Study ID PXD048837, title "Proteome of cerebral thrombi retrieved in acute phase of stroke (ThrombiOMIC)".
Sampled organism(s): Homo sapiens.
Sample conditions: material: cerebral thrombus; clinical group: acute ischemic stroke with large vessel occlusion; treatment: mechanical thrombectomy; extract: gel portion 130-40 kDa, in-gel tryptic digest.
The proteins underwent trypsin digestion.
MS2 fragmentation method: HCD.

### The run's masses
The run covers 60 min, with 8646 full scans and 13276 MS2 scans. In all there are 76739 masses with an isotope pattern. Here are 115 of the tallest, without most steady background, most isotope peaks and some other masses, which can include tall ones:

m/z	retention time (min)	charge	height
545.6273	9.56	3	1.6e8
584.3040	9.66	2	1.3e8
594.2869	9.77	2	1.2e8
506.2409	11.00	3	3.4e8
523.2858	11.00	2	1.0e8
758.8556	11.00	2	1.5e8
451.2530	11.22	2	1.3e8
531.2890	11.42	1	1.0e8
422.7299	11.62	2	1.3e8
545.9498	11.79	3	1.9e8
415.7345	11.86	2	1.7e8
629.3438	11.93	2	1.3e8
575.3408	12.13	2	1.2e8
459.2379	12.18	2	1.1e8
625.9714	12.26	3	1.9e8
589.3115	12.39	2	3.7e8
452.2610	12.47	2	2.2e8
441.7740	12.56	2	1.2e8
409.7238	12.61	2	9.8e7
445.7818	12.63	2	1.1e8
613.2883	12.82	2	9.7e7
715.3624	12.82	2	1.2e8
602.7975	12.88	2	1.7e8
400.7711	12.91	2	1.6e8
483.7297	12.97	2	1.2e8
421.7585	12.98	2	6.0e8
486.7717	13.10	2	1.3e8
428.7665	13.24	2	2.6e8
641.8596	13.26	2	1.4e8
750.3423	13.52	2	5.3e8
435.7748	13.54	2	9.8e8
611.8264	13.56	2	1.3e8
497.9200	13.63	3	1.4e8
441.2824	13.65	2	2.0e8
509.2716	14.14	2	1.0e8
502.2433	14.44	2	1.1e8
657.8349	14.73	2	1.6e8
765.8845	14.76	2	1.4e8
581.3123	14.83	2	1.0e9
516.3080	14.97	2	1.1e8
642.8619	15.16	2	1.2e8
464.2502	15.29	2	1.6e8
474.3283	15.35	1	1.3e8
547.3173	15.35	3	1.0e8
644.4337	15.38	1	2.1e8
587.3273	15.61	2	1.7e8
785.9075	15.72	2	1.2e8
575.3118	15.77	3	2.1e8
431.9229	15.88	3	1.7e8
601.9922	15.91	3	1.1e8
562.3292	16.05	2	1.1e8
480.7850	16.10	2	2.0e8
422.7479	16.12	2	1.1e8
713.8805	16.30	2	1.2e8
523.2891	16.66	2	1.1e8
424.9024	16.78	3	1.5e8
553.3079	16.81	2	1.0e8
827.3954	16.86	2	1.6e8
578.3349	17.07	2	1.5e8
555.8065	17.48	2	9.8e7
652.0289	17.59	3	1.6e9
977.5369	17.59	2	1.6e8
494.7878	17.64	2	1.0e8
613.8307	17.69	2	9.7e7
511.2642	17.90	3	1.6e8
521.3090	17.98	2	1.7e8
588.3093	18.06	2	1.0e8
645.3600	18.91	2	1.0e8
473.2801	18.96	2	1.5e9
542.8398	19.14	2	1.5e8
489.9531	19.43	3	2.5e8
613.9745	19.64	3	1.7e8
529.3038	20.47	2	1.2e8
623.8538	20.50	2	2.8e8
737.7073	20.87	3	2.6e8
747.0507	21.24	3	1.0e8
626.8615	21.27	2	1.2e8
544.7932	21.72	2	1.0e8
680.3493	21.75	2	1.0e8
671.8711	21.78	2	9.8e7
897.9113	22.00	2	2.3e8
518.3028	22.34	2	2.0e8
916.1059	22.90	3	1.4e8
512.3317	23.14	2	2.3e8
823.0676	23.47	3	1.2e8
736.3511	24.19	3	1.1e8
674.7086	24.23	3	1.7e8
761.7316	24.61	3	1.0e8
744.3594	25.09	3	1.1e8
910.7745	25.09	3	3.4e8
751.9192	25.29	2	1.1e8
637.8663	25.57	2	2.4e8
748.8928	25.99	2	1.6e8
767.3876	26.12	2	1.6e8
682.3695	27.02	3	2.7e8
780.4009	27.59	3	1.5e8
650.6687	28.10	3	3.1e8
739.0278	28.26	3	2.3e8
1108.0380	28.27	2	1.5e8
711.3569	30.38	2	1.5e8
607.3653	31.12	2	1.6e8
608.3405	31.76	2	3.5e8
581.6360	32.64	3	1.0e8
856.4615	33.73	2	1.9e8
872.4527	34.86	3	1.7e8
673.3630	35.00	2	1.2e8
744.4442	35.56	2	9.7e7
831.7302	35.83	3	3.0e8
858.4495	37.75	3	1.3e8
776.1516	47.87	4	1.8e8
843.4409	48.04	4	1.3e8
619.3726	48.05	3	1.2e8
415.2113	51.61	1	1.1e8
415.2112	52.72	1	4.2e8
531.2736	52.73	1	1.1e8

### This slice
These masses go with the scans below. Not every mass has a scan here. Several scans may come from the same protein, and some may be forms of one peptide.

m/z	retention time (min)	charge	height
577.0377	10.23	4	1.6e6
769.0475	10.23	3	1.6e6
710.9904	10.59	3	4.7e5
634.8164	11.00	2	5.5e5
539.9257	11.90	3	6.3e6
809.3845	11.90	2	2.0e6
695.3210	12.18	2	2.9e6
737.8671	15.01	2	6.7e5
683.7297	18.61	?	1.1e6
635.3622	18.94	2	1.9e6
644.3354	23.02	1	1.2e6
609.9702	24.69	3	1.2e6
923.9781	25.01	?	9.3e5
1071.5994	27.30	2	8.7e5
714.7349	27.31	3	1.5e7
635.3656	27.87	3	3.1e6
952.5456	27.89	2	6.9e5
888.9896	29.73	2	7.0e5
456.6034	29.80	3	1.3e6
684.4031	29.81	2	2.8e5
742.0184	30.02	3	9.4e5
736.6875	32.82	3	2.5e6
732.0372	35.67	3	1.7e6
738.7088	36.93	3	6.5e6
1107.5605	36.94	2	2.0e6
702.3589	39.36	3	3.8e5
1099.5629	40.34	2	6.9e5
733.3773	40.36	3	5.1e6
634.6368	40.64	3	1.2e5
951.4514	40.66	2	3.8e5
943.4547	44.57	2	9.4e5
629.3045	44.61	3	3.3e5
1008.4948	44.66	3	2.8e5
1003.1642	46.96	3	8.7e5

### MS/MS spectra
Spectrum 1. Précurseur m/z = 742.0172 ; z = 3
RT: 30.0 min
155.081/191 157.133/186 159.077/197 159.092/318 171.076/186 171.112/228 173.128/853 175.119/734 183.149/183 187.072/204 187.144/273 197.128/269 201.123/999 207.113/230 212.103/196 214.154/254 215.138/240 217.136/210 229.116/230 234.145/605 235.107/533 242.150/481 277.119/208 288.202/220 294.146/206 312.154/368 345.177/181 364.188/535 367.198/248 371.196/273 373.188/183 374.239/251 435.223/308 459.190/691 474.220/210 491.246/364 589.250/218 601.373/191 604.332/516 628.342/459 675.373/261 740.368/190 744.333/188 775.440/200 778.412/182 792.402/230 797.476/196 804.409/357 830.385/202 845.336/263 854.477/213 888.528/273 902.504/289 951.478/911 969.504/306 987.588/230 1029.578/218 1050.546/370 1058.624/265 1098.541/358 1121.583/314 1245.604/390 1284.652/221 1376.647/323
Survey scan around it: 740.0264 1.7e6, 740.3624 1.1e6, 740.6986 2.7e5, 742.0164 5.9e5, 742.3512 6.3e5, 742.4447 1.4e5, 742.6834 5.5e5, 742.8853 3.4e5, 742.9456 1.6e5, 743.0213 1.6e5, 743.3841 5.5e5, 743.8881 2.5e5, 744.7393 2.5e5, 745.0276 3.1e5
Annotation:
y(2) +SK	234.145
y(4) +QE	491.246
y(5) +I	604.332
y(6) 2+ +H	371.196
y(7) +L	854.477
y(8) +D	969.504
y(9) +E	1098.541
y(10) +F	1245.604
y(11) +M	1376.647
y(3)-H2O	345.177
y(4)-NH3	474.220
y(8)-H2O	951.478
y(12)-NH3 2+	744.333
b(3)-NH3	312.154
b(4)-NH3	459.190
b(5)-H2O	589.250
b(7)-H2O	830.385
int. MLQ	373.188
Matches:
#1 QSLM[+15.9949]MLQMFEDLHIQESK (confidence 0.95)
Source protein: Multimerin-1 (MMRN1, Q13201)

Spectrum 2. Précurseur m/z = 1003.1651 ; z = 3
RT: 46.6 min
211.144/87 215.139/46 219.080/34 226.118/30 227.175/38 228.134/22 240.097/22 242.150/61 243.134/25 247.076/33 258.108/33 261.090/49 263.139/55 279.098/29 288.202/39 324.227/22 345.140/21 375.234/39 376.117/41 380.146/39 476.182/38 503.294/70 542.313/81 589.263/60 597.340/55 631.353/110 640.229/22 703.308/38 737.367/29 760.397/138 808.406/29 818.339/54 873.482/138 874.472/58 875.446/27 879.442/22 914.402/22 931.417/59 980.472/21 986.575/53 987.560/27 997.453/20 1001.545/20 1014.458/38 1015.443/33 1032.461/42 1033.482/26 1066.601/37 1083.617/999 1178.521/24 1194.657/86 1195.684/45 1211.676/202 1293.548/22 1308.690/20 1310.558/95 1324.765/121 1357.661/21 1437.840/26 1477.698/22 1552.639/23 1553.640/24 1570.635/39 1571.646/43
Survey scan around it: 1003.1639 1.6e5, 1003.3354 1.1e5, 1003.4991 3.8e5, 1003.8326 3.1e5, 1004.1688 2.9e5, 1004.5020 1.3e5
Annotation:
y(2) +LR	288.202
y(3) +S	375.234
y(5) +GA	503.294
y(6) +Q	631.353
y(7) +E	760.397
y(8) +L	873.482
y(9) +L	986.575
y(10) +P	1083.617
y(10) 2+	542.313
y(11) +Q	1211.676
y(12) +L	1324.765
y(13) +I	1437.840
b(2) +MS	219.080
b(4) +EQ	476.182
b(5) +L	589.263
b(6) +N	703.308
b(7) +D	818.339
b(8) +L	931.417
b(9) +T	1032.461
b(11) +YD	1310.558
b(13) +ME	1570.635
y(10)-NH3	1066.601
y(11)-NH3	1194.657
y(11)-H2O 2+	597.340
b(8)-NH3	914.402
b(9)-H2O	1014.458
b(9)-NH3	1015.443
b(10)-NH3	1178.521
b(11)-NH3	1293.548
b(13)-H2O	1552.639
b(13)-NH3	1553.640
int. PL	211.144
int. LT	215.139
int. QP	226.118
int. IL	227.175
int. LN	228.134
int. EQ-H2O	240.097
int. QL	242.150
int. EI	243.134
int. DM	247.076
int. EQ	258.108
int. ME	261.090
int. YD	279.098
int. PLL	324.227
int. SEQ	345.140
int. DME	376.117
int. TYD	380.146
b(13) isotope	1571.646
Matches:
#1 MSEQLNDLTYDMEILQPLLEQGASLR (confidence 0.99)
Source protein: Multimerin-1 (MMRN1, Q13201)

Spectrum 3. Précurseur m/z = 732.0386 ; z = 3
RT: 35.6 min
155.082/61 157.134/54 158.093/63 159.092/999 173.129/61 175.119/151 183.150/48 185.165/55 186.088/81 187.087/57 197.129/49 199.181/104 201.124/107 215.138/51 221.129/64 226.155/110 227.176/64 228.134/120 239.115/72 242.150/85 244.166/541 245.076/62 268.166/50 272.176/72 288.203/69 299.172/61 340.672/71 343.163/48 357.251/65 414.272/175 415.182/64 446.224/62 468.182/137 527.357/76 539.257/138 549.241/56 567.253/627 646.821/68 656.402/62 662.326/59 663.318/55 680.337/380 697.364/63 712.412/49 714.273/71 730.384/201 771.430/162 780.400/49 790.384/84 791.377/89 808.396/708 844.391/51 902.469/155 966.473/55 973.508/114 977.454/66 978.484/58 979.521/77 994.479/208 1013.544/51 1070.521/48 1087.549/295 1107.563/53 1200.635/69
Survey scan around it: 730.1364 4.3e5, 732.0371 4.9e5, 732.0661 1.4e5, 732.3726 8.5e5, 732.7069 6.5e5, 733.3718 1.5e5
Annotation:
y(2) +PK	244.166
y(3) +L	357.251
y(4) +G	414.272
y(5) +I	527.357
y(6) +E	656.402
y(7) +D	771.430
y(8) +M	902.469
y(9) +A	973.508
y(10) +N	1087.549
y(11) +L	1200.635
b(2) +HT	239.115
b(4) +DN	468.182
b(5) +V	567.253
b(6) +I	680.337
b(6) 2+	340.672
b(7) +Q	808.396
b(8) +W	994.479
b(9) +L	1107.563
b(11) 2+ +NA	646.821
y(2)-H2O	226.155
y(10)-NH3	1070.521
b(5)-H2O	549.241
b(6)-H2O	662.326
b(6)-NH3	663.318
b(7)-H2O	790.384
b(7)-NH3	791.377
b(8)-NH3	977.454
a(5)	539.257
a(7)	780.400
int. NA-CO	158.093
int. NA	186.088
int. LN	228.134
int. IQ	242.150
int. DE	245.076
int. GLP	268.166
int. LNA	299.172
int. DEIG	415.182
immonium W	159.092
Matches:
#1 HTDNVIQWLNAMDEIGLPK (confidence 0.99)
Source protein: Ras GTPase-activating-like protein IQGAP1 (IQGAP1, P46940)

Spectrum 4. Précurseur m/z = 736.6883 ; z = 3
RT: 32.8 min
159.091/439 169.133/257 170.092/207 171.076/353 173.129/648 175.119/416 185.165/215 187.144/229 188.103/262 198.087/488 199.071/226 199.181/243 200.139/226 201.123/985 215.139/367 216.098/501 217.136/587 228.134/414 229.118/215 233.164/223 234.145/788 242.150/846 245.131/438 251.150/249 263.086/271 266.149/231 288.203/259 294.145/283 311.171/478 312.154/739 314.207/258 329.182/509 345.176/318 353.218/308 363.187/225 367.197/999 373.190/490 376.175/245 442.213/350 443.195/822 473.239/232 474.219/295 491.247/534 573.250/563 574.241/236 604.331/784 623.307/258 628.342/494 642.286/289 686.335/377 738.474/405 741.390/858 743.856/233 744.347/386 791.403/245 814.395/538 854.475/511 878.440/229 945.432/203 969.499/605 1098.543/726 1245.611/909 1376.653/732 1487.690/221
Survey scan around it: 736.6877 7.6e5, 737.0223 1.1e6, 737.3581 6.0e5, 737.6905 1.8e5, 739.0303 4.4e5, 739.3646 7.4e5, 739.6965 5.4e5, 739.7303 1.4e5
Compared with scan 1, the neutral mass is about 15.99 Da lighter. Recurring here: that scan's y(2), y(4), y(5), y(7), y(8), y(9), y(10) and y(11).
Annotation:
y(2) +SK	234.145
y(3) +E	363.187
y(4) +Q	491.247
y(5) +I	604.331
y(6) +H	741.390
y(7) +L	854.475
y(8) +D	969.499
y(9) +E	1098.543
y(10) +F	1245.611
y(10) 2+	623.307
y(11) +M	1376.653
b(2) +QS	216.098
b(3) +L	329.182
y(3)-H2O	345.176
y(4)-H2O	473.239
y(4)-NH3	474.219
y(12)-NH3	1487.690
y(12)-H2O 2+	743.856
y(12)-NH3 2+	744.347
b(2)-H2O	198.087
b(2)-NH3	199.071
b(3)-H2O	311.171
b(3)-NH3	312.154
b(4)-H2O	442.213
b(4)-NH3	443.195
b(5)-H2O	573.250
b(5)-NH3	574.241
b(6)-H2O	686.335
b(7)-H2O	814.395
b(8)-H2O	945.432
a(2)	188.103
int. SL-CO	173.129
int. SL	201.123
int. LM-CO	217.136
int. DL	229.118
int. LQ	242.150
int. LM	245.131
int. LH	251.150
int. MM	263.086
int. MLQ	373.190
int. LMM	376.175
Matches:
#1 QSLMMLQMFEDLHIQESK (confidence 0.99)
Source protein: Multimerin-1 (MMRN1, Q13201)

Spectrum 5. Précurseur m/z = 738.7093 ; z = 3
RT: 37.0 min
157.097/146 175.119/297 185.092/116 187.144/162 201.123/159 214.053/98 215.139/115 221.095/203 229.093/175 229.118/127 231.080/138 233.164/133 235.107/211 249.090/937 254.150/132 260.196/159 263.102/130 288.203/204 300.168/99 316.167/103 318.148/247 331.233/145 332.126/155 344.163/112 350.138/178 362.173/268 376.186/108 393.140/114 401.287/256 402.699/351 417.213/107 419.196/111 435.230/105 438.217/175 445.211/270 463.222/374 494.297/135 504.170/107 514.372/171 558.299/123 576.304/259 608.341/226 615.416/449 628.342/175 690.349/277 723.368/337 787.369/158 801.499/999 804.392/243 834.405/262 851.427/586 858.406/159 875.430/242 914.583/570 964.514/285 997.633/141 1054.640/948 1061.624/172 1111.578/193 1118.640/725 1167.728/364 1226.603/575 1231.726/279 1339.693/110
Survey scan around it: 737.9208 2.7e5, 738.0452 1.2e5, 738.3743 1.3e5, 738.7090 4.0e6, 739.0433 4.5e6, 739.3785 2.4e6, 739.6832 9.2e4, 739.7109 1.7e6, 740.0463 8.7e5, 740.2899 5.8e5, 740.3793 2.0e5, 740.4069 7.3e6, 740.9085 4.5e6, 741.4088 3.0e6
Annotation:
y(2) +LK	260.196
y(3) +A	331.233
y(4) +Y	494.297
y(5) +N	608.341
y(6) +D	723.368
y(7) +Q	851.427
y(8) +I	964.514
y(9) +F	1111.578
y(10) +D	1226.603
y(11) +I	1339.693
b(2) +TM[+15.9949]	249.090
b(3) +T	350.138
b(4) +I	463.222
b(5) +I	576.304
b(6) +N	690.349
b(7) +N	804.392
b(8) +A	875.430
y(7)-NH3	834.405
y(7)-H2O 2+	417.213
b(2)-CH4SO	185.092
b(2)-H2O	231.080
b(3)-H2O	332.126
b(4)-H2O	445.211
b(5)-H2O	558.299
b(7)-NH3	787.369
b(8)-NH3	858.406
a(2)	221.095
a(4)	435.230
int. TI-CO	187.144
int. ID-CO	201.123
int. TI	215.139
int. NN	229.093
int. ID	229.118
int. YA	235.107
int. DF	263.102
int. M[+15.9949]TI-H2O	344.163
int. M[+15.9949]TI	362.173
int. IDF	376.186
int. DNY	393.140
Matches:
#1 TM[+15.9949]TIINNAIDFIQDNYALK (confidence 0.99)
Source protein: Multimerin-1 (MMRN1, Q13201)

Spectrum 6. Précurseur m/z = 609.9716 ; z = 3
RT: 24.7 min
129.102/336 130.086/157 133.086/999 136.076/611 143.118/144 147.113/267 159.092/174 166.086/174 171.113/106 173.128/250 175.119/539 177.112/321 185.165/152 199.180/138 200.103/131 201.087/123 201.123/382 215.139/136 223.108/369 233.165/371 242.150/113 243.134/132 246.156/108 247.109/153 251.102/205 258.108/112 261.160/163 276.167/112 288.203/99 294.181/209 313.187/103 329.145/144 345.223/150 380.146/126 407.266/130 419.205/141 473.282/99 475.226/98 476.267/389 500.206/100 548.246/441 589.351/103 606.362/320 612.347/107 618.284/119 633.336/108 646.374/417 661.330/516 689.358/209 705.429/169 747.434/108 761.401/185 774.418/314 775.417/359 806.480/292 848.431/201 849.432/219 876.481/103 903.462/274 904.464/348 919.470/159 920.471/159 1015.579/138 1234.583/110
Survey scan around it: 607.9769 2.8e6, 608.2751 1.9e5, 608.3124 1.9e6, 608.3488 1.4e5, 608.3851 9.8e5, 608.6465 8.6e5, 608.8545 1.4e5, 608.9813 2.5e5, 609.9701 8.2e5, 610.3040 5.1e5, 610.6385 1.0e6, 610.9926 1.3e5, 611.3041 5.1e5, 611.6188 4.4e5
Annotation:
y(1) +K	147.113
y(2) +F	294.181
y(3) +L	407.266
y(5) +AQ	606.362
y(6) +V	705.429
y(7) +T	806.480
b(2) +IF	261.160
b(5) +QND	618.284
y(1)-H2O	129.102
y(1)-NH3	130.086
a(2)	233.165
Matches:
#1 IFQNDM[+15.9949]QETVAQLFK (confidence 0.99)
Source protein: Multimerin-1 (MMRN1, Q13201)

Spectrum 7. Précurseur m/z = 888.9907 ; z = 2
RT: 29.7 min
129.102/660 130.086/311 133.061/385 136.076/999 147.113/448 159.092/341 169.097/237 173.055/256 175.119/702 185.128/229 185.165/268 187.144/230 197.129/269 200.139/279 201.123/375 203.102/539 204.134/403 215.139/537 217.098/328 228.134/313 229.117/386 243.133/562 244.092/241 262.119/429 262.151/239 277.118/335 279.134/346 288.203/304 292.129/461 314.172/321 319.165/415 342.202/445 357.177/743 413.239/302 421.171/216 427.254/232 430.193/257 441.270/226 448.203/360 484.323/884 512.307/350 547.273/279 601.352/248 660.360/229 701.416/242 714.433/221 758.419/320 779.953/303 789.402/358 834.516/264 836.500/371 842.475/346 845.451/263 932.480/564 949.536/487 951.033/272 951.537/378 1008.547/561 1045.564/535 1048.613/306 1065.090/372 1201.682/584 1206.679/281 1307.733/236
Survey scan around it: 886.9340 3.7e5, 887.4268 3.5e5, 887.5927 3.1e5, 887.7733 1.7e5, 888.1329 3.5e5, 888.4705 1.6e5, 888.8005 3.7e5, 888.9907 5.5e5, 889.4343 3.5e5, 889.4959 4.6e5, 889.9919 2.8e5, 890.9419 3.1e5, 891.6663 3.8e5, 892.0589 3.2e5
Annotation:
y(1) +K	147.113
y(7)	834.516
y(8) +N[+0.9840]	949.536
y(9) +V	1048.613
y(11) +SA	1206.679
y(12) +T	1307.733
b(2) +IE	243.133
b(3) +N	357.177
y(1)-H2O	129.102
y(1)-NH3	130.086
a(2)	215.139
Matches:
#1 IENLTSAVN[+0.9840]SLNFIIK (confidence 0.95)
Source protein: Multimerin-1 (MMRN1, Q13201)

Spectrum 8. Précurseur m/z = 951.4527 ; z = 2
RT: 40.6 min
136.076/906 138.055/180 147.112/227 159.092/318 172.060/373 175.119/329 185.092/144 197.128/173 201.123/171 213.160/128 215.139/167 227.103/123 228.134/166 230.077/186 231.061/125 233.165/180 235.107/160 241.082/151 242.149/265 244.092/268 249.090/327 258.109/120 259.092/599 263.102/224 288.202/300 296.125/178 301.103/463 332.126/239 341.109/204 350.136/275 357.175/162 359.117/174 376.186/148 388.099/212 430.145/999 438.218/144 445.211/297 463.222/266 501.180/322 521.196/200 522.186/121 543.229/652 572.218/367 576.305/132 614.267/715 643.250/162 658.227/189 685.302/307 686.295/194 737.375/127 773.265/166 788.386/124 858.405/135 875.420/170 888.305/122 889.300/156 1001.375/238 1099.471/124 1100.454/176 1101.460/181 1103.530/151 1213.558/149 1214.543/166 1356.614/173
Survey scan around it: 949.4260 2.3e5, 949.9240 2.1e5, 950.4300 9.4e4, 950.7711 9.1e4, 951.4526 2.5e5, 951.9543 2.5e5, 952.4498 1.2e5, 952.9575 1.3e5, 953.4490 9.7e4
Against scan 5, the neutral mass is about 312.22 Da lighter. Recurring here: that scan's b(2), b(3), b(4), b(5) and b(8). Moved by the same mass: that scan's y(5) to 296.125 (y(2) here).
Annotation:
y(2) +NY	296.125
b(2) +TM[+15.9949]	249.090
b(3) +T	350.136
b(4) +I	463.222
b(5) +I	576.305
b(8) +NNA	875.420
b(10) +ID	1103.530
y(4)-H2O	521.196
y(4)-NH3	522.186
b(2)-CH4SO	185.092
b(3)-H2O	332.126
b(4)-H2O	445.211
b(8)-NH3	858.405
int. IQD	357.175
int. IDF	376.186
immonium Y	136.076
Matches:
#1 TM[+15.9949]TIINNAIDFIQDNY (confidence 0.90)
Source protein: Multimerin-1 (MMRN1, Q13201)

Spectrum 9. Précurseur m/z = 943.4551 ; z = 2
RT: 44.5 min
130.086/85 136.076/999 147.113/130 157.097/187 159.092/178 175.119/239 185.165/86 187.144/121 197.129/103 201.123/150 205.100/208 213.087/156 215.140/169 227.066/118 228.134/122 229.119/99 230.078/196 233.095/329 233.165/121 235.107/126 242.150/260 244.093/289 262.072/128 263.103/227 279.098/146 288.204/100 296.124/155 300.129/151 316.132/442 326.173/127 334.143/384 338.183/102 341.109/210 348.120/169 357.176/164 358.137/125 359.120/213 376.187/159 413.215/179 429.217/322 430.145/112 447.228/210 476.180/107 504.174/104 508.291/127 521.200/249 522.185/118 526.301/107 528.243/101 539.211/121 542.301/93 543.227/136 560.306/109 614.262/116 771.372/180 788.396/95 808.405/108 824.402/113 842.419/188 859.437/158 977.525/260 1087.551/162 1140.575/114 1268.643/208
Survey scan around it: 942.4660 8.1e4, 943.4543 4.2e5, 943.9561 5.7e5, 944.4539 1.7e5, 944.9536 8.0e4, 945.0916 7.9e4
Against scan 8, the neutral mass is about 16.00 Da lighter. Shared peaks include that scan's y(2). Shifted by that mass: scan 8's b(2) to 233.095, b(3) to 334.143, b(4) to 447.228, b(5) to 560.306, b(8) to 859.437.
Annotation:
y(2) +NY	296.124
y(4) +QD	539.211
b(2) +TM	233.095
b(3) +T	334.143
b(4) +I	447.228
b(5) +I	560.306
b(7) +NN	788.396
b(8) +A	859.437
b(10) +ID	1087.551
y(2)-NH3	279.098
y(4)-H2O	521.200
y(4)-NH3	522.185
b(3)-H2O	316.132
b(4)-H2O	429.217
b(5)-H2O	542.301
b(7)-NH3	771.372
b(8)-NH3	842.419
a(2)	205.100
int. TI-CO	187.144
int. TI-H2O	197.129
int. ID-CO	201.123
int. TI	215.140
int. IN	228.134
int. ID	229.119
int. DN	230.078
int. DF-CO	235.107
int. IQ	242.150
int. QD	244.093
int. DF	263.103
int. NNA	300.129
int. IQD	357.176
int. QDN	358.137
int. IDF	376.187
int. INNA	413.215
immonium Y	136.076
Matches:
#1 TMTIINNAIDFIQDNY (confidence 0.99)
Source protein: Multimerin-1 (MMRN1, Q13201)

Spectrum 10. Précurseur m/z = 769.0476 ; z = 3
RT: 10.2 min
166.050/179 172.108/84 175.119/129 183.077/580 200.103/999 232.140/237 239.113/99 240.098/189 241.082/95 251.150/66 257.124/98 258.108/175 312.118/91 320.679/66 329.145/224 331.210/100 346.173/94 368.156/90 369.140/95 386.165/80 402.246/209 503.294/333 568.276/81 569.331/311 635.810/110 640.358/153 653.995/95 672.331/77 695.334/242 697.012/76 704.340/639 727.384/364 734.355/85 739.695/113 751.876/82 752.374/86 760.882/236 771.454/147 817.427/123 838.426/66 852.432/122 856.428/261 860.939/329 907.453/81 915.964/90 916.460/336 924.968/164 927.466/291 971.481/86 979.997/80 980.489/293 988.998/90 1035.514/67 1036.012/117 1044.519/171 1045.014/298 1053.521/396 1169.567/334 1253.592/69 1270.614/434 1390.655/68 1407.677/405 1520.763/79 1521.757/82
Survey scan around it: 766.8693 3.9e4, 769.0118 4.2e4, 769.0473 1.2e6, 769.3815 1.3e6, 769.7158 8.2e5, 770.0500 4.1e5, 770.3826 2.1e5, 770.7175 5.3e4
Annotation:
y(1) +R	175.119
y(2) +G	232.140
y(3) +V	331.210
y(4) +A	402.246
y(5) +T	503.294
y(6) +H	640.358
y(6) 2+	320.679
y(7) +S	727.384
y(8) +E	856.428
y(9) +A	927.466
y(11) +NQ	1169.567
y(12) +T	1270.614
y(12) 2+	635.810
y(13) +H	1407.677
y(13) 2+	704.340
y(14) +I	1520.763
y(14) 2+	760.882
y(15) 2+ +L	817.427
y(16) 2+ +S	860.939
y(17) 2+ +Q	924.968
y(18) 2+ +Q	988.998
y(19) 2+ +E	1053.521
b(2) +AQ	200.103
b(3) +E	329.145
b(9)	1035.514
y(12)-NH3	1253.592
y(13)-NH3	1390.655
y(13)-H2O 2+	695.334
y(14)-H2O 2+	751.876
y(14)-NH3 2+	752.374
y(16)-NH3 2+	852.432
y(17)-H2O 2+	915.964
y(17)-NH3 2+	916.460
y(18)-H2O 2+	979.997
y(18)-NH3 2+	980.489
y(19)-H2O 2+	1044.519
y(19)-NH3 2+	1045.014
b(2)-NH3	183.077
b(3)-NH3	312.118
a(2)	172.108
int. HT	239.113
int. QE-H2O	240.098
int. IH	251.150
int. QQ	257.124
int. QE	258.108
int. QEQ-H2O	368.156
int. QEQ	386.165
y(14) isotope	1521.757
Matches:
#1 AQEQQSLIHTNQAESHTAVGR (confidence 0.99)
Source protein: Multimerin-1 (MMRN1, Q13201)

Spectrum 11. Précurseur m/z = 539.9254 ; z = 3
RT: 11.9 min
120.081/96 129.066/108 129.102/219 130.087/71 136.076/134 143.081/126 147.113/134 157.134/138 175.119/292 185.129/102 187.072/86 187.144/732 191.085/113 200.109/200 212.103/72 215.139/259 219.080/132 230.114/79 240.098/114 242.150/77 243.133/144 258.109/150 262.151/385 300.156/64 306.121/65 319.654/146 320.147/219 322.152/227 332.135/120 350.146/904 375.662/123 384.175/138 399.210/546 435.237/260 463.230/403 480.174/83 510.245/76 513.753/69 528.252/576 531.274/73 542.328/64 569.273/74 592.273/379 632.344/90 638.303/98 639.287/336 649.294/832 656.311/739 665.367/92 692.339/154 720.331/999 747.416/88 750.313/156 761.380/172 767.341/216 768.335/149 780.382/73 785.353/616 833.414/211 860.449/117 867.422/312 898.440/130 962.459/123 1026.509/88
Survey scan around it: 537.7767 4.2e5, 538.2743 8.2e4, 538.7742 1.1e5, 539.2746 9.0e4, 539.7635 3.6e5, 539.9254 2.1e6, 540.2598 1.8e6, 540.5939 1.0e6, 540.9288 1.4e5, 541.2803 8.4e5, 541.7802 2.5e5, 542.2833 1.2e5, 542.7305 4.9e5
Annotation:
y(1) +R	175.119
y(2) +S	262.151
y(3) +H	399.210
y(3) 2+	200.109
y(4) +E	528.252
y(5) +Q	656.311
y(6) +E	785.353
y(7) +L	898.440
y(9) 2+ +GA	513.753
b(3) +[-17.0265]-QTH	350.146
b(4) +L	463.230
b(5) +E	592.273
b(6) +G	649.294
b(7) +A	720.331
b(8) +L	833.414
b(9) +E	962.459
y(4)-H2O	510.245
y(5)-H2O	638.303
y(5)-NH3	639.287
y(5)-H2O 2+	319.654
y(5)-NH3 2+	320.147
y(6)-H2O	767.341
y(6)-H2O 2+	384.175
y(10)-H2O 2+	569.273
b(3)-H2O	332.135
a(3)	322.152
a(4)	435.237
a(7)	692.339
int. GA	129.066
int. AL-CO	157.134
int. AL	185.129
int. EG	187.072
int. LE-CO	215.139
int. EQ-CO	230.114
int. EQ-H2O	240.098
int. GAL	242.150
int. LE	243.133
int. EQ	258.109
int. LEG	300.156
Matches:
#1 [-17.0265]-QTHLEGALEQEHSR (confidence 0.99)
Source protein: Multimerin-1 (MMRN1, Q13201)

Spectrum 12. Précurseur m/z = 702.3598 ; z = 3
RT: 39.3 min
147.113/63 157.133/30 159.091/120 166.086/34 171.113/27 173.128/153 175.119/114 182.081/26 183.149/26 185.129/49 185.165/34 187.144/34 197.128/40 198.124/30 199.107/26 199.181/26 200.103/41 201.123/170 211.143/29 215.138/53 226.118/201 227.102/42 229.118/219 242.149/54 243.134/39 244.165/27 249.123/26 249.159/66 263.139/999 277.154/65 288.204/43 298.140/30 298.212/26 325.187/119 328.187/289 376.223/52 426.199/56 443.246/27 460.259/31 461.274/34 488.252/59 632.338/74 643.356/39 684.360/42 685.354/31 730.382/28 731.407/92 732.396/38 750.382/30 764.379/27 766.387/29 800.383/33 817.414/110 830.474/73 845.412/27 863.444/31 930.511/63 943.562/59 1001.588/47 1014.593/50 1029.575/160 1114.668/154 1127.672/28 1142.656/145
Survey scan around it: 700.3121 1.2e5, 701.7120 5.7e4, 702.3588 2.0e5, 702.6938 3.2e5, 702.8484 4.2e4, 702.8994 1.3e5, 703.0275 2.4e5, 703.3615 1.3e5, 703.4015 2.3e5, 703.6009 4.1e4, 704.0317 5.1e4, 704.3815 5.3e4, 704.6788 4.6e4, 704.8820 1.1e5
Annotation:
y(1) +F	166.086
y(2) +P	263.139
y(3) +Y	426.199
y(6) +PQV	750.382
b(2) +TV	201.123
b(4) +LE	443.246
b(7) +LM[+15.9949]N	817.414
b(6)-H2O	685.354
b(7)-NH3	800.383
a(2)	173.128
int. PEA	298.140
int. PQV	325.187
int. PQVY	488.252
Matches:
#1 TVLELM[+15.9949]NPEAQLPQVYPF (confidence 0.90)
Source protein: Ras GTPase-activating-like protein IQGAP1 (IQGAP1, P46940)

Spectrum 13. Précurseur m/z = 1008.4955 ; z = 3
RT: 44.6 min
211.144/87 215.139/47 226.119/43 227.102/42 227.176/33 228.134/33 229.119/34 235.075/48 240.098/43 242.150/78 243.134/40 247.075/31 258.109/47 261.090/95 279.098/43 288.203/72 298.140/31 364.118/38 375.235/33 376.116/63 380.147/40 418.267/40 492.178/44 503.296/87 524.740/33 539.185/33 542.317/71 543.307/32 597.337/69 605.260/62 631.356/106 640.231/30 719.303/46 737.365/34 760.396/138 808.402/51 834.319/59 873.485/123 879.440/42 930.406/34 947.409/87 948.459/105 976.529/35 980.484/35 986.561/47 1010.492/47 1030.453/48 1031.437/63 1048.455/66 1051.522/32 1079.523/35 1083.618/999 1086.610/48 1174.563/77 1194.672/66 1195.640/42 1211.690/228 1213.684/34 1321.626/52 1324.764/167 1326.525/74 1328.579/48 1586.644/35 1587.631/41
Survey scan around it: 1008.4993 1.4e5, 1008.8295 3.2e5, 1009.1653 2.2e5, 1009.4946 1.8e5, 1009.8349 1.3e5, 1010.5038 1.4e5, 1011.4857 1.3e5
Relative to scan 2, this peptide measures about 15.99 Da heavier. The peaks in common include scan 2's y(6), y(7), y(8), y(9), y(10), y(10) 2+, y(11) and y(12). Moved by the same mass: scan 2's b(2) to 235.075, b(4) to 492.178, b(5) to 605.260, b(6) to 719.303, b(7) to 834.319.
Annotation:
y(2) +LR	288.203
y(3) +S	375.235
y(5) +GA	503.296
y(6) +Q	631.356
y(7) +E	760.396
y(8) +L	873.485
y(9) +L	986.561
y(10) +P	1083.618
y(10) 2+	542.317
y(11) +Q	1211.690
y(12) +L	1324.764
b(2) +M[+15.9949]S	235.075
b(3) +E	364.118
b(4) +Q	492.178
b(5) +L	605.260
b(6) +N	719.303
b(7) +D	834.319
b(8) +L	947.409
b(9) +T	1048.455
b(13)	1586.644
y(11)-H2O 2+	597.337
b(9)-H2O	1030.453
b(9)-NH3	1031.437
int. PL	211.144
int. LT	215.139
int. QP	226.119
int. IL	227.176
int. LN	228.134
int. DL	229.119
int. EQ-H2O	240.098
int. QL	242.150
int. EI	243.134
int. DM	247.075
int. EQ	258.109
int. ME	261.090
int. YD	279.098
int. DME	376.116
int. TYD	380.147
int. YDME	539.185
Matches:
#1 M[+15.9949]SEQLNDLTYDMEILQPLLEQGASLR (confidence 0.99)
Source protein: Multimerin-1 (MMRN1, Q13201)

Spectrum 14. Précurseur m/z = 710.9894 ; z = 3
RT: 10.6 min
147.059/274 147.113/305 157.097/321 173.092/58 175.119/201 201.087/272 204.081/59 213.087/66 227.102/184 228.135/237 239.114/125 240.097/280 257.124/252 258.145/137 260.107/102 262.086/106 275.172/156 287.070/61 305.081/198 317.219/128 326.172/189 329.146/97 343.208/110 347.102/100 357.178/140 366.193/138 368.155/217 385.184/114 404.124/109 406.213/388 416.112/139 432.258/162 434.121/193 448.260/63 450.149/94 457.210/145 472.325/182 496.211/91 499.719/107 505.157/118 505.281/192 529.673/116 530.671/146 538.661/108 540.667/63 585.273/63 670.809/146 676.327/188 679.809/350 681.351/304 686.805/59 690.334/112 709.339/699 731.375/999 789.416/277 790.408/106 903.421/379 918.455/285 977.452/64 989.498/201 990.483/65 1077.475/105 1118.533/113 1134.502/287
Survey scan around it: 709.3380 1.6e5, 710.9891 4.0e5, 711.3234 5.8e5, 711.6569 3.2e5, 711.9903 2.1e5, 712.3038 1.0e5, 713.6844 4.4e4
Annotation:
y(1) +K	147.113
y(2) +Q	275.172
y(3) +M	406.213
y(4) +V	505.281
y(6) +PE	731.375
y(6) 2+	366.193
y(8) +GD	903.421
y(9) +C[+71.0371]	1077.475
y(10) +G	1134.502
b(2) +GV	157.097
b(3) +A	228.135
b(4) +E	357.178
y(2)-NH3	258.145
y(12)-H2O 2+	686.805
int. PEV	326.172
int. AEQ	329.146
int. C[+71.0371]GD	347.102
int. QQQ	385.184
int. GC[+71.0371]GD	404.124
int. PEVM	457.210
int. PEVMQ	585.273
Matches:
#1 GVAEQQQQQGC[+71.0371]GDPEVMQK (confidence 0.99)
Source protein: Multimerin-1 (MMRN1, Q13201)

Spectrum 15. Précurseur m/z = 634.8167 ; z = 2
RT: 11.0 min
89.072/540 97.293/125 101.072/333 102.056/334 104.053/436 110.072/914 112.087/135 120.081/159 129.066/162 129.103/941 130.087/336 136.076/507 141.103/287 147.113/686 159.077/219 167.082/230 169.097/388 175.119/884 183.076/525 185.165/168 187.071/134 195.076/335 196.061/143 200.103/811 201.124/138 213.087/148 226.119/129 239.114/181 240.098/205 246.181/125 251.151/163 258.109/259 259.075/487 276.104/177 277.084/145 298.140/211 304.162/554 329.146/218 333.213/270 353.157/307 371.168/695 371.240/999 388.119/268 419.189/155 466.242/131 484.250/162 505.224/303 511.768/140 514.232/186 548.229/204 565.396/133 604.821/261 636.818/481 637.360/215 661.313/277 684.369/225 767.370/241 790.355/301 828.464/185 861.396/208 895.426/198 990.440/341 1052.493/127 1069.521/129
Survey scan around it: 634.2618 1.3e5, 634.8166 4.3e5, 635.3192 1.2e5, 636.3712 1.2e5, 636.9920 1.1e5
Against scan 10, this peptide measures about 1036.50 Da lighter. The peaks in common include that scan's b(2) and b(3). Shifted by that mass: scan 10's y(13) to 371.168 (y(3) here), y(14) to 484.250 (y(4) here).
Annotation:
y(3) +HTN	371.168
y(4) +I	484.250
y(6) +SL	684.369
y(9) +EQQ	1069.521
b(2) +AQ	200.103
b(3) +E	329.146
y(3)-H2O	353.157
y(4)-H2O	466.242
y(9)-NH3	1052.493
b(2)-NH3	183.076
b(7)-H2O	767.370
immonium Q	101.072
immonium E	102.056
immonium H	110.072
Matches:
#1 AQEQQSLIHTN (confidence 0.99)
Source protein: Multimerin-1 (MMRN1, Q13201)

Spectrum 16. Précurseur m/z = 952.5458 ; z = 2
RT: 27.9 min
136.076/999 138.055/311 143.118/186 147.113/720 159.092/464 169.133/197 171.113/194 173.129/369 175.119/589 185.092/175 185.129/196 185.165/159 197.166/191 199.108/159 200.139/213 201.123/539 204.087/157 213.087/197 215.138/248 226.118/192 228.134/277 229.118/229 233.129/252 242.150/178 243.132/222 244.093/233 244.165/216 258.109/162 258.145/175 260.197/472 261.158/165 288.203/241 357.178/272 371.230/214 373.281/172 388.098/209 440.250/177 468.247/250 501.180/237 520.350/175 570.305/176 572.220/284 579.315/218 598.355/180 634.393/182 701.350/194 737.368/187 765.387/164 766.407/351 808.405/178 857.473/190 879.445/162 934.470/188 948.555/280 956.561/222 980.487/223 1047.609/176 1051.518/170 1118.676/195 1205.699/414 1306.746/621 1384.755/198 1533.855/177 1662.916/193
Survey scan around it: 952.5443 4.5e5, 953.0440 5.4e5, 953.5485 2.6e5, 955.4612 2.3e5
Annotation:
y(1) +K	147.113
y(2) +I	260.197
y(3) +I	373.281
y(4) +F	520.350
y(5) +N	634.393
y(8) +NSL	948.555
y(9) +V	1047.609
y(10) +A	1118.676
y(11) +S	1205.699
y(12) +T	1306.746
y(14) +NL	1533.855
y(15) +E	1662.916
b(3) +KIE	371.230
b(5) +NL	598.355
b(8) +TSA	857.473
b(11) 2+ +VNS	579.315
b(13) +LN	1384.755
b(14) 2+ +F	766.407
b(4)-NH3	468.247
b(11)-H2O 2+	570.305
int. SAV	258.145
int. IEN	357.178
Matches:
#1 KIENLTSAVNSLNFIIK (confidence 0.99)
Source protein: Multimerin-1 (MMRN1, Q13201)

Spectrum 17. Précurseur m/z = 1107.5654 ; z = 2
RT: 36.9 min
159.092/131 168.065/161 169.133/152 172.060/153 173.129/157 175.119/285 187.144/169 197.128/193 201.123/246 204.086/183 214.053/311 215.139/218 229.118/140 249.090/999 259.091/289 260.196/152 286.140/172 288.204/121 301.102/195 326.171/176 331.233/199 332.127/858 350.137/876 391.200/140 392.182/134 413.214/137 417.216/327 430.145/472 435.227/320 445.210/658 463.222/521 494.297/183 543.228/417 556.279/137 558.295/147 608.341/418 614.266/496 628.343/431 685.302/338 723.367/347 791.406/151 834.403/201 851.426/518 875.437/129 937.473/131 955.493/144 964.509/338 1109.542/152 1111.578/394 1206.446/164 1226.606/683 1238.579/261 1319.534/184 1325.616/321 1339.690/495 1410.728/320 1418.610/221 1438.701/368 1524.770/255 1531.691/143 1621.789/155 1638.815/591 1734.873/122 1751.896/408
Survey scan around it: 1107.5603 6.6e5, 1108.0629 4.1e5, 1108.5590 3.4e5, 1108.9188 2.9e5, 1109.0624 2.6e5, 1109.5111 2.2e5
Same neutral mass as scan 5, in a different charge state and at about the same time. The peaks in common include that scan's y(4), y(5), y(6), y(7), y(8), y(9), y(10) and y(11).
Annotation:
y(2) +LK	260.196
y(3) +A	331.233
y(4) +Y	494.297
y(5) +N	608.341
y(6) +D	723.367
y(7) +Q	851.426
y(8) +I	964.509
y(9) +F	1111.578
y(10) +D	1226.606
y(11) +I	1339.690
y(12) +A	1410.728
y(13) +N	1524.770
y(14) +N	1638.815
y(15) +I	1751.896
b(2) +TM[+15.9949]	249.090
b(3) +T	350.137
b(4) +I	463.222
b(8)	875.437
y(7)-NH3	834.403
y(14)-NH3	1621.789
y(15)-NH3	1734.873
b(3)-CH4SO	286.140
b(3)-H2O	332.127
b(4)-H2O	445.210
b(5)-H2O	558.295
a(4)	435.227
int. TI-CO	187.144
int. TI-H2O	197.128
int. ID-CO	201.123
int. TI	215.139
int. ID	229.118
int. INNA	413.214
Matches:
#1 TM[+15.9949]TIINNAIDFIQDNYALK (confidence 0.90)
Source protein: Multimerin-1 (MMRN1, Q13201)

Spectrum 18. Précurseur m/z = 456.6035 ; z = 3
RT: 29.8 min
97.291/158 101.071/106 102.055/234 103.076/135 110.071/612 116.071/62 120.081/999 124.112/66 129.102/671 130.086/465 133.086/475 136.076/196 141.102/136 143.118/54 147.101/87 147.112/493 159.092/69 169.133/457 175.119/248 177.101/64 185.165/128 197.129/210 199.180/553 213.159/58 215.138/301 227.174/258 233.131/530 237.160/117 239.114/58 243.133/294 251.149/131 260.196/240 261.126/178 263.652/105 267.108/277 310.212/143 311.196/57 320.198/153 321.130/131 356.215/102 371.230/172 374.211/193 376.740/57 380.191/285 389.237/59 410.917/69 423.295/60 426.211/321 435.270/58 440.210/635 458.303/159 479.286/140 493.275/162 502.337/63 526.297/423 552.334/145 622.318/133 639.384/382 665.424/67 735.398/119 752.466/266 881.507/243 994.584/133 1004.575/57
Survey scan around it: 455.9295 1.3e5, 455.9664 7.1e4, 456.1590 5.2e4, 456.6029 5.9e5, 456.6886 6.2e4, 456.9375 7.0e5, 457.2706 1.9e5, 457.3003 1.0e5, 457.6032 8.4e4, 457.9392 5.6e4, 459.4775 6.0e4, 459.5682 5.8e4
Annotation:
y(1) +K	147.112
y(2) +I	260.196
y(3) +E	389.237
y(4) +H	526.297
y(4) 2+	263.652
y(5) +L	639.384
y(5) 2+	320.198
y(6) +I	752.466
y(6) 2+	376.740
y(7) +E	881.507
y(8) +L	994.584
b(2) +M[+15.9949]L	261.126
b(3) +L	374.211
y(1)-H2O	129.102
y(1)-NH3	130.086
y(3)-H2O	371.230
b(2)-CH4SO	197.129
b(3)-CH4SO	310.212
b(4)-CH4SO	423.295
b(5)-CH4SO	552.334
b(6)-CH4SO	665.424
a(2)	233.131
prec-CH4SO 3+	435.270
int. LLE	356.215
int. LHE	380.191
int. EILH	493.275
immonium E	102.055
immonium H	110.071
Matches:
#1 M[+15.9949]LLLEILHEIK (confidence 0.99)
Source protein: ERO1-like protein alpha (ERO1A, Q96HE7)

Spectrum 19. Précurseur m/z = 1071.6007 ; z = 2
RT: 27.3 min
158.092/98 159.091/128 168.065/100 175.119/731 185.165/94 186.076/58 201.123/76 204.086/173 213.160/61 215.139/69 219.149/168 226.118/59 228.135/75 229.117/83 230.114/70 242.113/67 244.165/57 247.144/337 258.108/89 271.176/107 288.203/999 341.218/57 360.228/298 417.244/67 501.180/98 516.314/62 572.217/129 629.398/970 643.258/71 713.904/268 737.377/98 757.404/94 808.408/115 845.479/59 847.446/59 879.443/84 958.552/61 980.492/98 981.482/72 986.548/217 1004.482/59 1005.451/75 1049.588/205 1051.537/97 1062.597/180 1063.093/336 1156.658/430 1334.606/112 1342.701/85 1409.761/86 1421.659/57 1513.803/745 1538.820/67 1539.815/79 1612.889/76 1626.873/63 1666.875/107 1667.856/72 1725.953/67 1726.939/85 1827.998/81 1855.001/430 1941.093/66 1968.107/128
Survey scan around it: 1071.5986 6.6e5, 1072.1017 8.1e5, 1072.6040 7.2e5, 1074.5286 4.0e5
Annotation:
y(1) +R	175.119
y(2) +L	288.203
y(3) +E	417.244
y(4) +V	516.314
y(5) +I	629.398
y(7) +TD	845.479
y(8) +L	958.552
y(10) +PT	1156.658
y(12) 2+ +NR	713.904
b(2) +FV	247.144
b(3) +L	360.228
b(8)	986.548
b(13)	1513.803
b(13) 2+	757.404
b(14) +I	1626.873
b(15) +V	1725.953
b(16) +E	1855.001
y(1)-NH3	158.092
y(2)-NH3	271.176
y(13)-NH3	1538.820
y(14)-NH3	1666.875
a(2)	219.149
prec-H2O 2+	1062.597
prec-NH3 2+	1063.093
int. VL-CO	185.165
int. DI-CO	201.123
int. VL	213.160
int. TL	215.139
int. VQ	228.135
int. DI	229.117
int. QE-CO	230.114
int. QE	258.108
int. LVQ	341.218
y(13)-NH3 isotope	1539.815
Matches:
#1 FVLVQENRPTLTDIVELR (confidence 0.99)
Source protein: Multimerin-1 (MMRN1, Q13201)

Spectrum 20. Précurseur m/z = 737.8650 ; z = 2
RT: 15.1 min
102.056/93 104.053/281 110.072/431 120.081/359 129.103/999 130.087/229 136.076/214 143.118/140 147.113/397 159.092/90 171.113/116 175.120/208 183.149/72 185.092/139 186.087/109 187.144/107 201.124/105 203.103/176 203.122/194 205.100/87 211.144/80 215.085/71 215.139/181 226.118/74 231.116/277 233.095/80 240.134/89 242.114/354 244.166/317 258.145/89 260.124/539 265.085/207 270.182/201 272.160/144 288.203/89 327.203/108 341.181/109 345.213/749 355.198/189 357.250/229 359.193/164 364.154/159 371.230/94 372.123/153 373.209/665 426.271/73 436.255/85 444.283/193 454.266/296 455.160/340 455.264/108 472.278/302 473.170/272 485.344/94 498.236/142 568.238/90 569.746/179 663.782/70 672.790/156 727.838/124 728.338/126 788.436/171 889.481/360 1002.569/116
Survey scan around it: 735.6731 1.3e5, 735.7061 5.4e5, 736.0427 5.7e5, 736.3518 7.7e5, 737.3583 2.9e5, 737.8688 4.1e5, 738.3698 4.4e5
Annotation:
y(1) +K	147.113
y(3) +PI	357.250
y(4) +K	485.344
y(6) +C[+71.0371]E	788.436
y(7) +T	889.481
y(8) +L	1002.569
b(3) +[-17.0265]-QEM	372.123
b(4) +T	473.170
y(1)-H2O	129.103
y(1)-NH3	130.087
b(4)-H2O	455.160
b(5)-H2O	568.238
int. EKP	355.198
immonium E	102.056
immonium M	104.053
Matches:
#1 [-17.0265]-QEMTLTC[+71.0371]EKPIK (confidence 0.99)
Source protein: Multimerin-1 (MMRN1, Q13201)

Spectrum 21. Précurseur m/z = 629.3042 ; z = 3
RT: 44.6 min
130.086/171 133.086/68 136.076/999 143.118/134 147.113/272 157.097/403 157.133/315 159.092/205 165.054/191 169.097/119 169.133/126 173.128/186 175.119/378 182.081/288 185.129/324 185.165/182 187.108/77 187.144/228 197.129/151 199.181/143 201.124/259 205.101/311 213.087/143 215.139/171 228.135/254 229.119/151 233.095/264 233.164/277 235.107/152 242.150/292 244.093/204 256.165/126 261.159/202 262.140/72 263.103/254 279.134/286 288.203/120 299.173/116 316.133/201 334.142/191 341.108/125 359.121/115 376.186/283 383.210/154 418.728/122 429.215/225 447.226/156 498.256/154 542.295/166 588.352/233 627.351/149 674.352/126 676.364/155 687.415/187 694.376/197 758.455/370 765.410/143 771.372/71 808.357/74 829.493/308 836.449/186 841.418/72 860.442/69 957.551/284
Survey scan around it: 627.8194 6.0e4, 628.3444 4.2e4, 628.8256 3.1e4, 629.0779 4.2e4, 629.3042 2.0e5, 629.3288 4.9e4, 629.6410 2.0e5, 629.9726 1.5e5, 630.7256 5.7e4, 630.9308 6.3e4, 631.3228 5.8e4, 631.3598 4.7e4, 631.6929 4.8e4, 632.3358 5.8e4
The same neutral mass as scan 9, at another charge and at about the same time. Recurring here: that scan's b(2), b(3) and b(4).
Annotation:
y(1) +Y	182.081
b(2) +TM	233.095
b(3) +T	334.142
b(4) +I	447.226
b(6) +IN	674.352
b(3)-H2O	316.133
b(4)-H2O	429.215
b(5)-H2O	542.295
b(7)-NH3	771.372
b(8)-H2O	841.418
a(2)	205.101
int. NAI	299.173
int. IDF	376.186
immonium Y	136.076
Matches:
#1 TMTIINNAIDFIQDNY (confidence 0.90)
Source protein: Multimerin-1 (MMRN1, Q13201)

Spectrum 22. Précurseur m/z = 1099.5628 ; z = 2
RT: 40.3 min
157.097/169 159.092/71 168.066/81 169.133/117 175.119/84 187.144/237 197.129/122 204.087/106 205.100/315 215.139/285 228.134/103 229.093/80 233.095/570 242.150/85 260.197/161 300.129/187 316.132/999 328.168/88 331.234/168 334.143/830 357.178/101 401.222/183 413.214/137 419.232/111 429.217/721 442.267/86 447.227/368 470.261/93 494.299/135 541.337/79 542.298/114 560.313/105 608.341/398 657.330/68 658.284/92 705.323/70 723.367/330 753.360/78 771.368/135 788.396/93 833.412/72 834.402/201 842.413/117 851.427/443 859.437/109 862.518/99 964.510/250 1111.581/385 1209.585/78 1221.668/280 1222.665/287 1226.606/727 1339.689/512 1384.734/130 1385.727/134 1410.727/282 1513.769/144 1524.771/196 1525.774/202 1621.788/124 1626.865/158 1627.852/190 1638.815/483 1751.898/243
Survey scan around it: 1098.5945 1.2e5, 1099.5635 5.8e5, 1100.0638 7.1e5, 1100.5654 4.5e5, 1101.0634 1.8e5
Against scan 5, the neutral mass is about 16.00 Da lighter. Recurring here: that scan's y(4), y(5), y(6), y(7), y(8), y(9), y(10) and y(11). Moved by the same mass: that scan's b(2) to 233.095, b(3) to 334.143, b(4) to 447.227, b(5) to 560.313, b(7) to 788.396.
Annotation:
y(2) +LK	260.197
y(3) +A	331.234
y(4) +Y	494.299
y(5) +N	608.341
y(6) +D	723.367
y(7) +Q	851.427
y(8) +I	964.510
y(9) +F	1111.581
y(10) +D	1226.606
y(11) +I	1339.689
y(12) +A	1410.727
y(13) +N	1524.771
y(14) +N	1638.815
y(15) +I	1751.898
b(2) +TM	233.095
b(3) +T	334.143
b(4) +I	447.227
b(5) +I	560.313
b(7) +NN	788.396
b(8) +A	859.437
y(7)-H2O	833.412
y(7)-NH3	834.402
y(10)-NH3	1209.585
y(14)-NH3	1621.788
b(3)-H2O	316.132
b(4)-H2O	429.217
b(5)-H2O	542.298
b(6)-NH3	657.330
b(7)-NH3	771.368
b(8)-NH3	842.413
a(2)	205.100
a(4)	419.232
int. TI-CO	187.144
int. TI-H2O	197.129
int. TI	215.139
int. IN	228.134
int. NN	229.093
int. IQ	242.150
int. NNA	300.129
int. IQD	357.178
int. INNA	413.214
int. TIIN	442.267
y(13) isotope	1525.774
Matches:
#1 TMTIINNAIDFIQDNYALK (confidence 0.99)
Source protein: Multimerin-1 (MMRN1, Q13201)

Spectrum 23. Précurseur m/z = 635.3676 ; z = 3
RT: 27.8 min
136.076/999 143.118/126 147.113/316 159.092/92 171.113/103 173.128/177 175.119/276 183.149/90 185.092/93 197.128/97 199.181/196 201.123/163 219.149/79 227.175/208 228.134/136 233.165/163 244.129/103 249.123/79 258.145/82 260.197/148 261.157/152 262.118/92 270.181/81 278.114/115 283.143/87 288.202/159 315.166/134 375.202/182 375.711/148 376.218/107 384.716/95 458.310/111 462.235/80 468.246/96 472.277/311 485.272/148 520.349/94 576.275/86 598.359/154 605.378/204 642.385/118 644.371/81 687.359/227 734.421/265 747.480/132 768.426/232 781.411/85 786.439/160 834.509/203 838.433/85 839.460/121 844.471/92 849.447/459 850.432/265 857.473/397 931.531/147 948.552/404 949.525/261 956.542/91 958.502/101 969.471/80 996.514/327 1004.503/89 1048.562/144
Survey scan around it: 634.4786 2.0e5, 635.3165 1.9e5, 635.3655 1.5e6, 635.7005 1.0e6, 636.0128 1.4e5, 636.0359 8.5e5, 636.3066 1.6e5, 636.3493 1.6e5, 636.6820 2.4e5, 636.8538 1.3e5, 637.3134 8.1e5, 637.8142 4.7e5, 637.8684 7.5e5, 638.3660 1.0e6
Same neutral mass as scan 16, at another charge and at about the same time. The peaks in common include scan 16's b(5), b(8), y(1), y(2), y(4) and y(8).
Annotation:
y(1) +K	147.113
y(2) +I	260.197
y(4) +FI	520.349
y(6) +LN	747.480
y(7) +S	834.509
y(8) +N	948.552
b(4)	485.272
b(5) +L	598.359
b(7) +TS	786.439
b(8) +A	857.473
b(9) +V	956.542
y(8)-NH3	931.531
b(4)-NH3	468.246
b(7)-H2O	768.426
b(7)-H2O 2+	384.716
b(8)-H2O	839.460
int. SAV	258.145
int. NSL	315.166
int. LNF	375.202
int. SLNF	462.235
Matches:
#1 KIENLTSAVNSLNFIIK (confidence 0.99)
Source protein: Multimerin-1 (MMRN1, Q13201)

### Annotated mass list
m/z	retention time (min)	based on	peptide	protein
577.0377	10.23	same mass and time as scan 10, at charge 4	AQEQQSLIHTNQAESHTAVGR	MMRN1
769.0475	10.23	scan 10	AQEQQSLIHTNQAESHTAVGR	MMRN1
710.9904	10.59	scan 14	GVAEQQQQQGC[+71.0371]GDPEVMQK	MMRN1
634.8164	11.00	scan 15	AQEQQSLIHTN	MMRN1
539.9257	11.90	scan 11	[-17.0265]-QTHLEGALEQEHSR	MMRN1
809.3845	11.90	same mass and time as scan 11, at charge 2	[-17.0265]-QTHLEGALEQEHSR	MMRN1
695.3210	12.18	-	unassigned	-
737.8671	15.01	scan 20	[-17.0265]-QEMTLTC[+71.0371]EKPIK	MMRN1
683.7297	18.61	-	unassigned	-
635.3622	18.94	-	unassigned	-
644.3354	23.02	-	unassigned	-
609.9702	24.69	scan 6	IFQNDM[+15.9949]QETVAQLFK	MMRN1
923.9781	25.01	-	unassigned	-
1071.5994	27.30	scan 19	FVLVQENRPTLTDIVELR	MMRN1
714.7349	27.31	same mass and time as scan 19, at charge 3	FVLVQENRPTLTDIVELR	MMRN1
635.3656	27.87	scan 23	KIENLTSAVNSLNFIIK	MMRN1
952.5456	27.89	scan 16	KIENLTSAVNSLNFIIK	MMRN1
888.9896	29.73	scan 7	IENLTSAVN[+0.9840]SLNFIIK	MMRN1
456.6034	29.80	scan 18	M[+15.9949]LLLEILHEIK	ERO1A
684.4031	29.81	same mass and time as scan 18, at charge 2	M[+15.9949]LLLEILHEIK	ERO1A
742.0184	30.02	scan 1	QSLM[+15.9949]MLQMFEDLHIQESK	MMRN1
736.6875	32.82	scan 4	QSLMMLQMFEDLHIQESK	MMRN1
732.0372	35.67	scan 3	HTDNVIQWLNAMDEIGLPK	IQGAP1
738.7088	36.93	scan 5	TM[+15.9949]TIINNAIDFIQDNYALK	MMRN1
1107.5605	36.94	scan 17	TM[+15.9949]TIINNAIDFIQDNYALK	MMRN1
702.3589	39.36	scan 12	TVLELM[+15.9949]NPEAQLPQVYPF	IQGAP1
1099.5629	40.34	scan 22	TMTIINNAIDFIQDNYALK	MMRN1
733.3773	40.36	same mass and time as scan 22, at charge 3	TMTIINNAIDFIQDNYALK	MMRN1
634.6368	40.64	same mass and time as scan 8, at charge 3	TM[+15.9949]TIINNAIDFIQDNY	MMRN1
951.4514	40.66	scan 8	TM[+15.9949]TIINNAIDFIQDNY	MMRN1
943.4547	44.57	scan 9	TMTIINNAIDFIQDNY	MMRN1
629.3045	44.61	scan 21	TMTIINNAIDFIQDNY	MMRN1
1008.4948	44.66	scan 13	M[+15.9949]SEQLNDLTYDMEILQPLLEQGASLR	MMRN1
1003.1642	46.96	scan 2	MSEQLNDLTYDMEILQPLLEQGASLR	MMRN1

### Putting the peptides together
- Scans 1, 2, 4, 5, 6, 7, 8, 9, 10, 11, 13, 14, 15, 16, 17, 19, 20, 21, 22 and 23: 13 peptides of Multimerin-1 (MMRN1, Q13201). These scans cover residues 284-323, 397-411, 443-460, 468-479, 485-498, 556-573, 635-660, 677-693 and 731-749 of its 1228 residues.
- Scans 3 and 12: 2 peptides of Ras GTPase-activating-like protein IQGAP1 (IQGAP1, P46940). These scans cover residues 112-130 and 407-424 of its 1657 residues.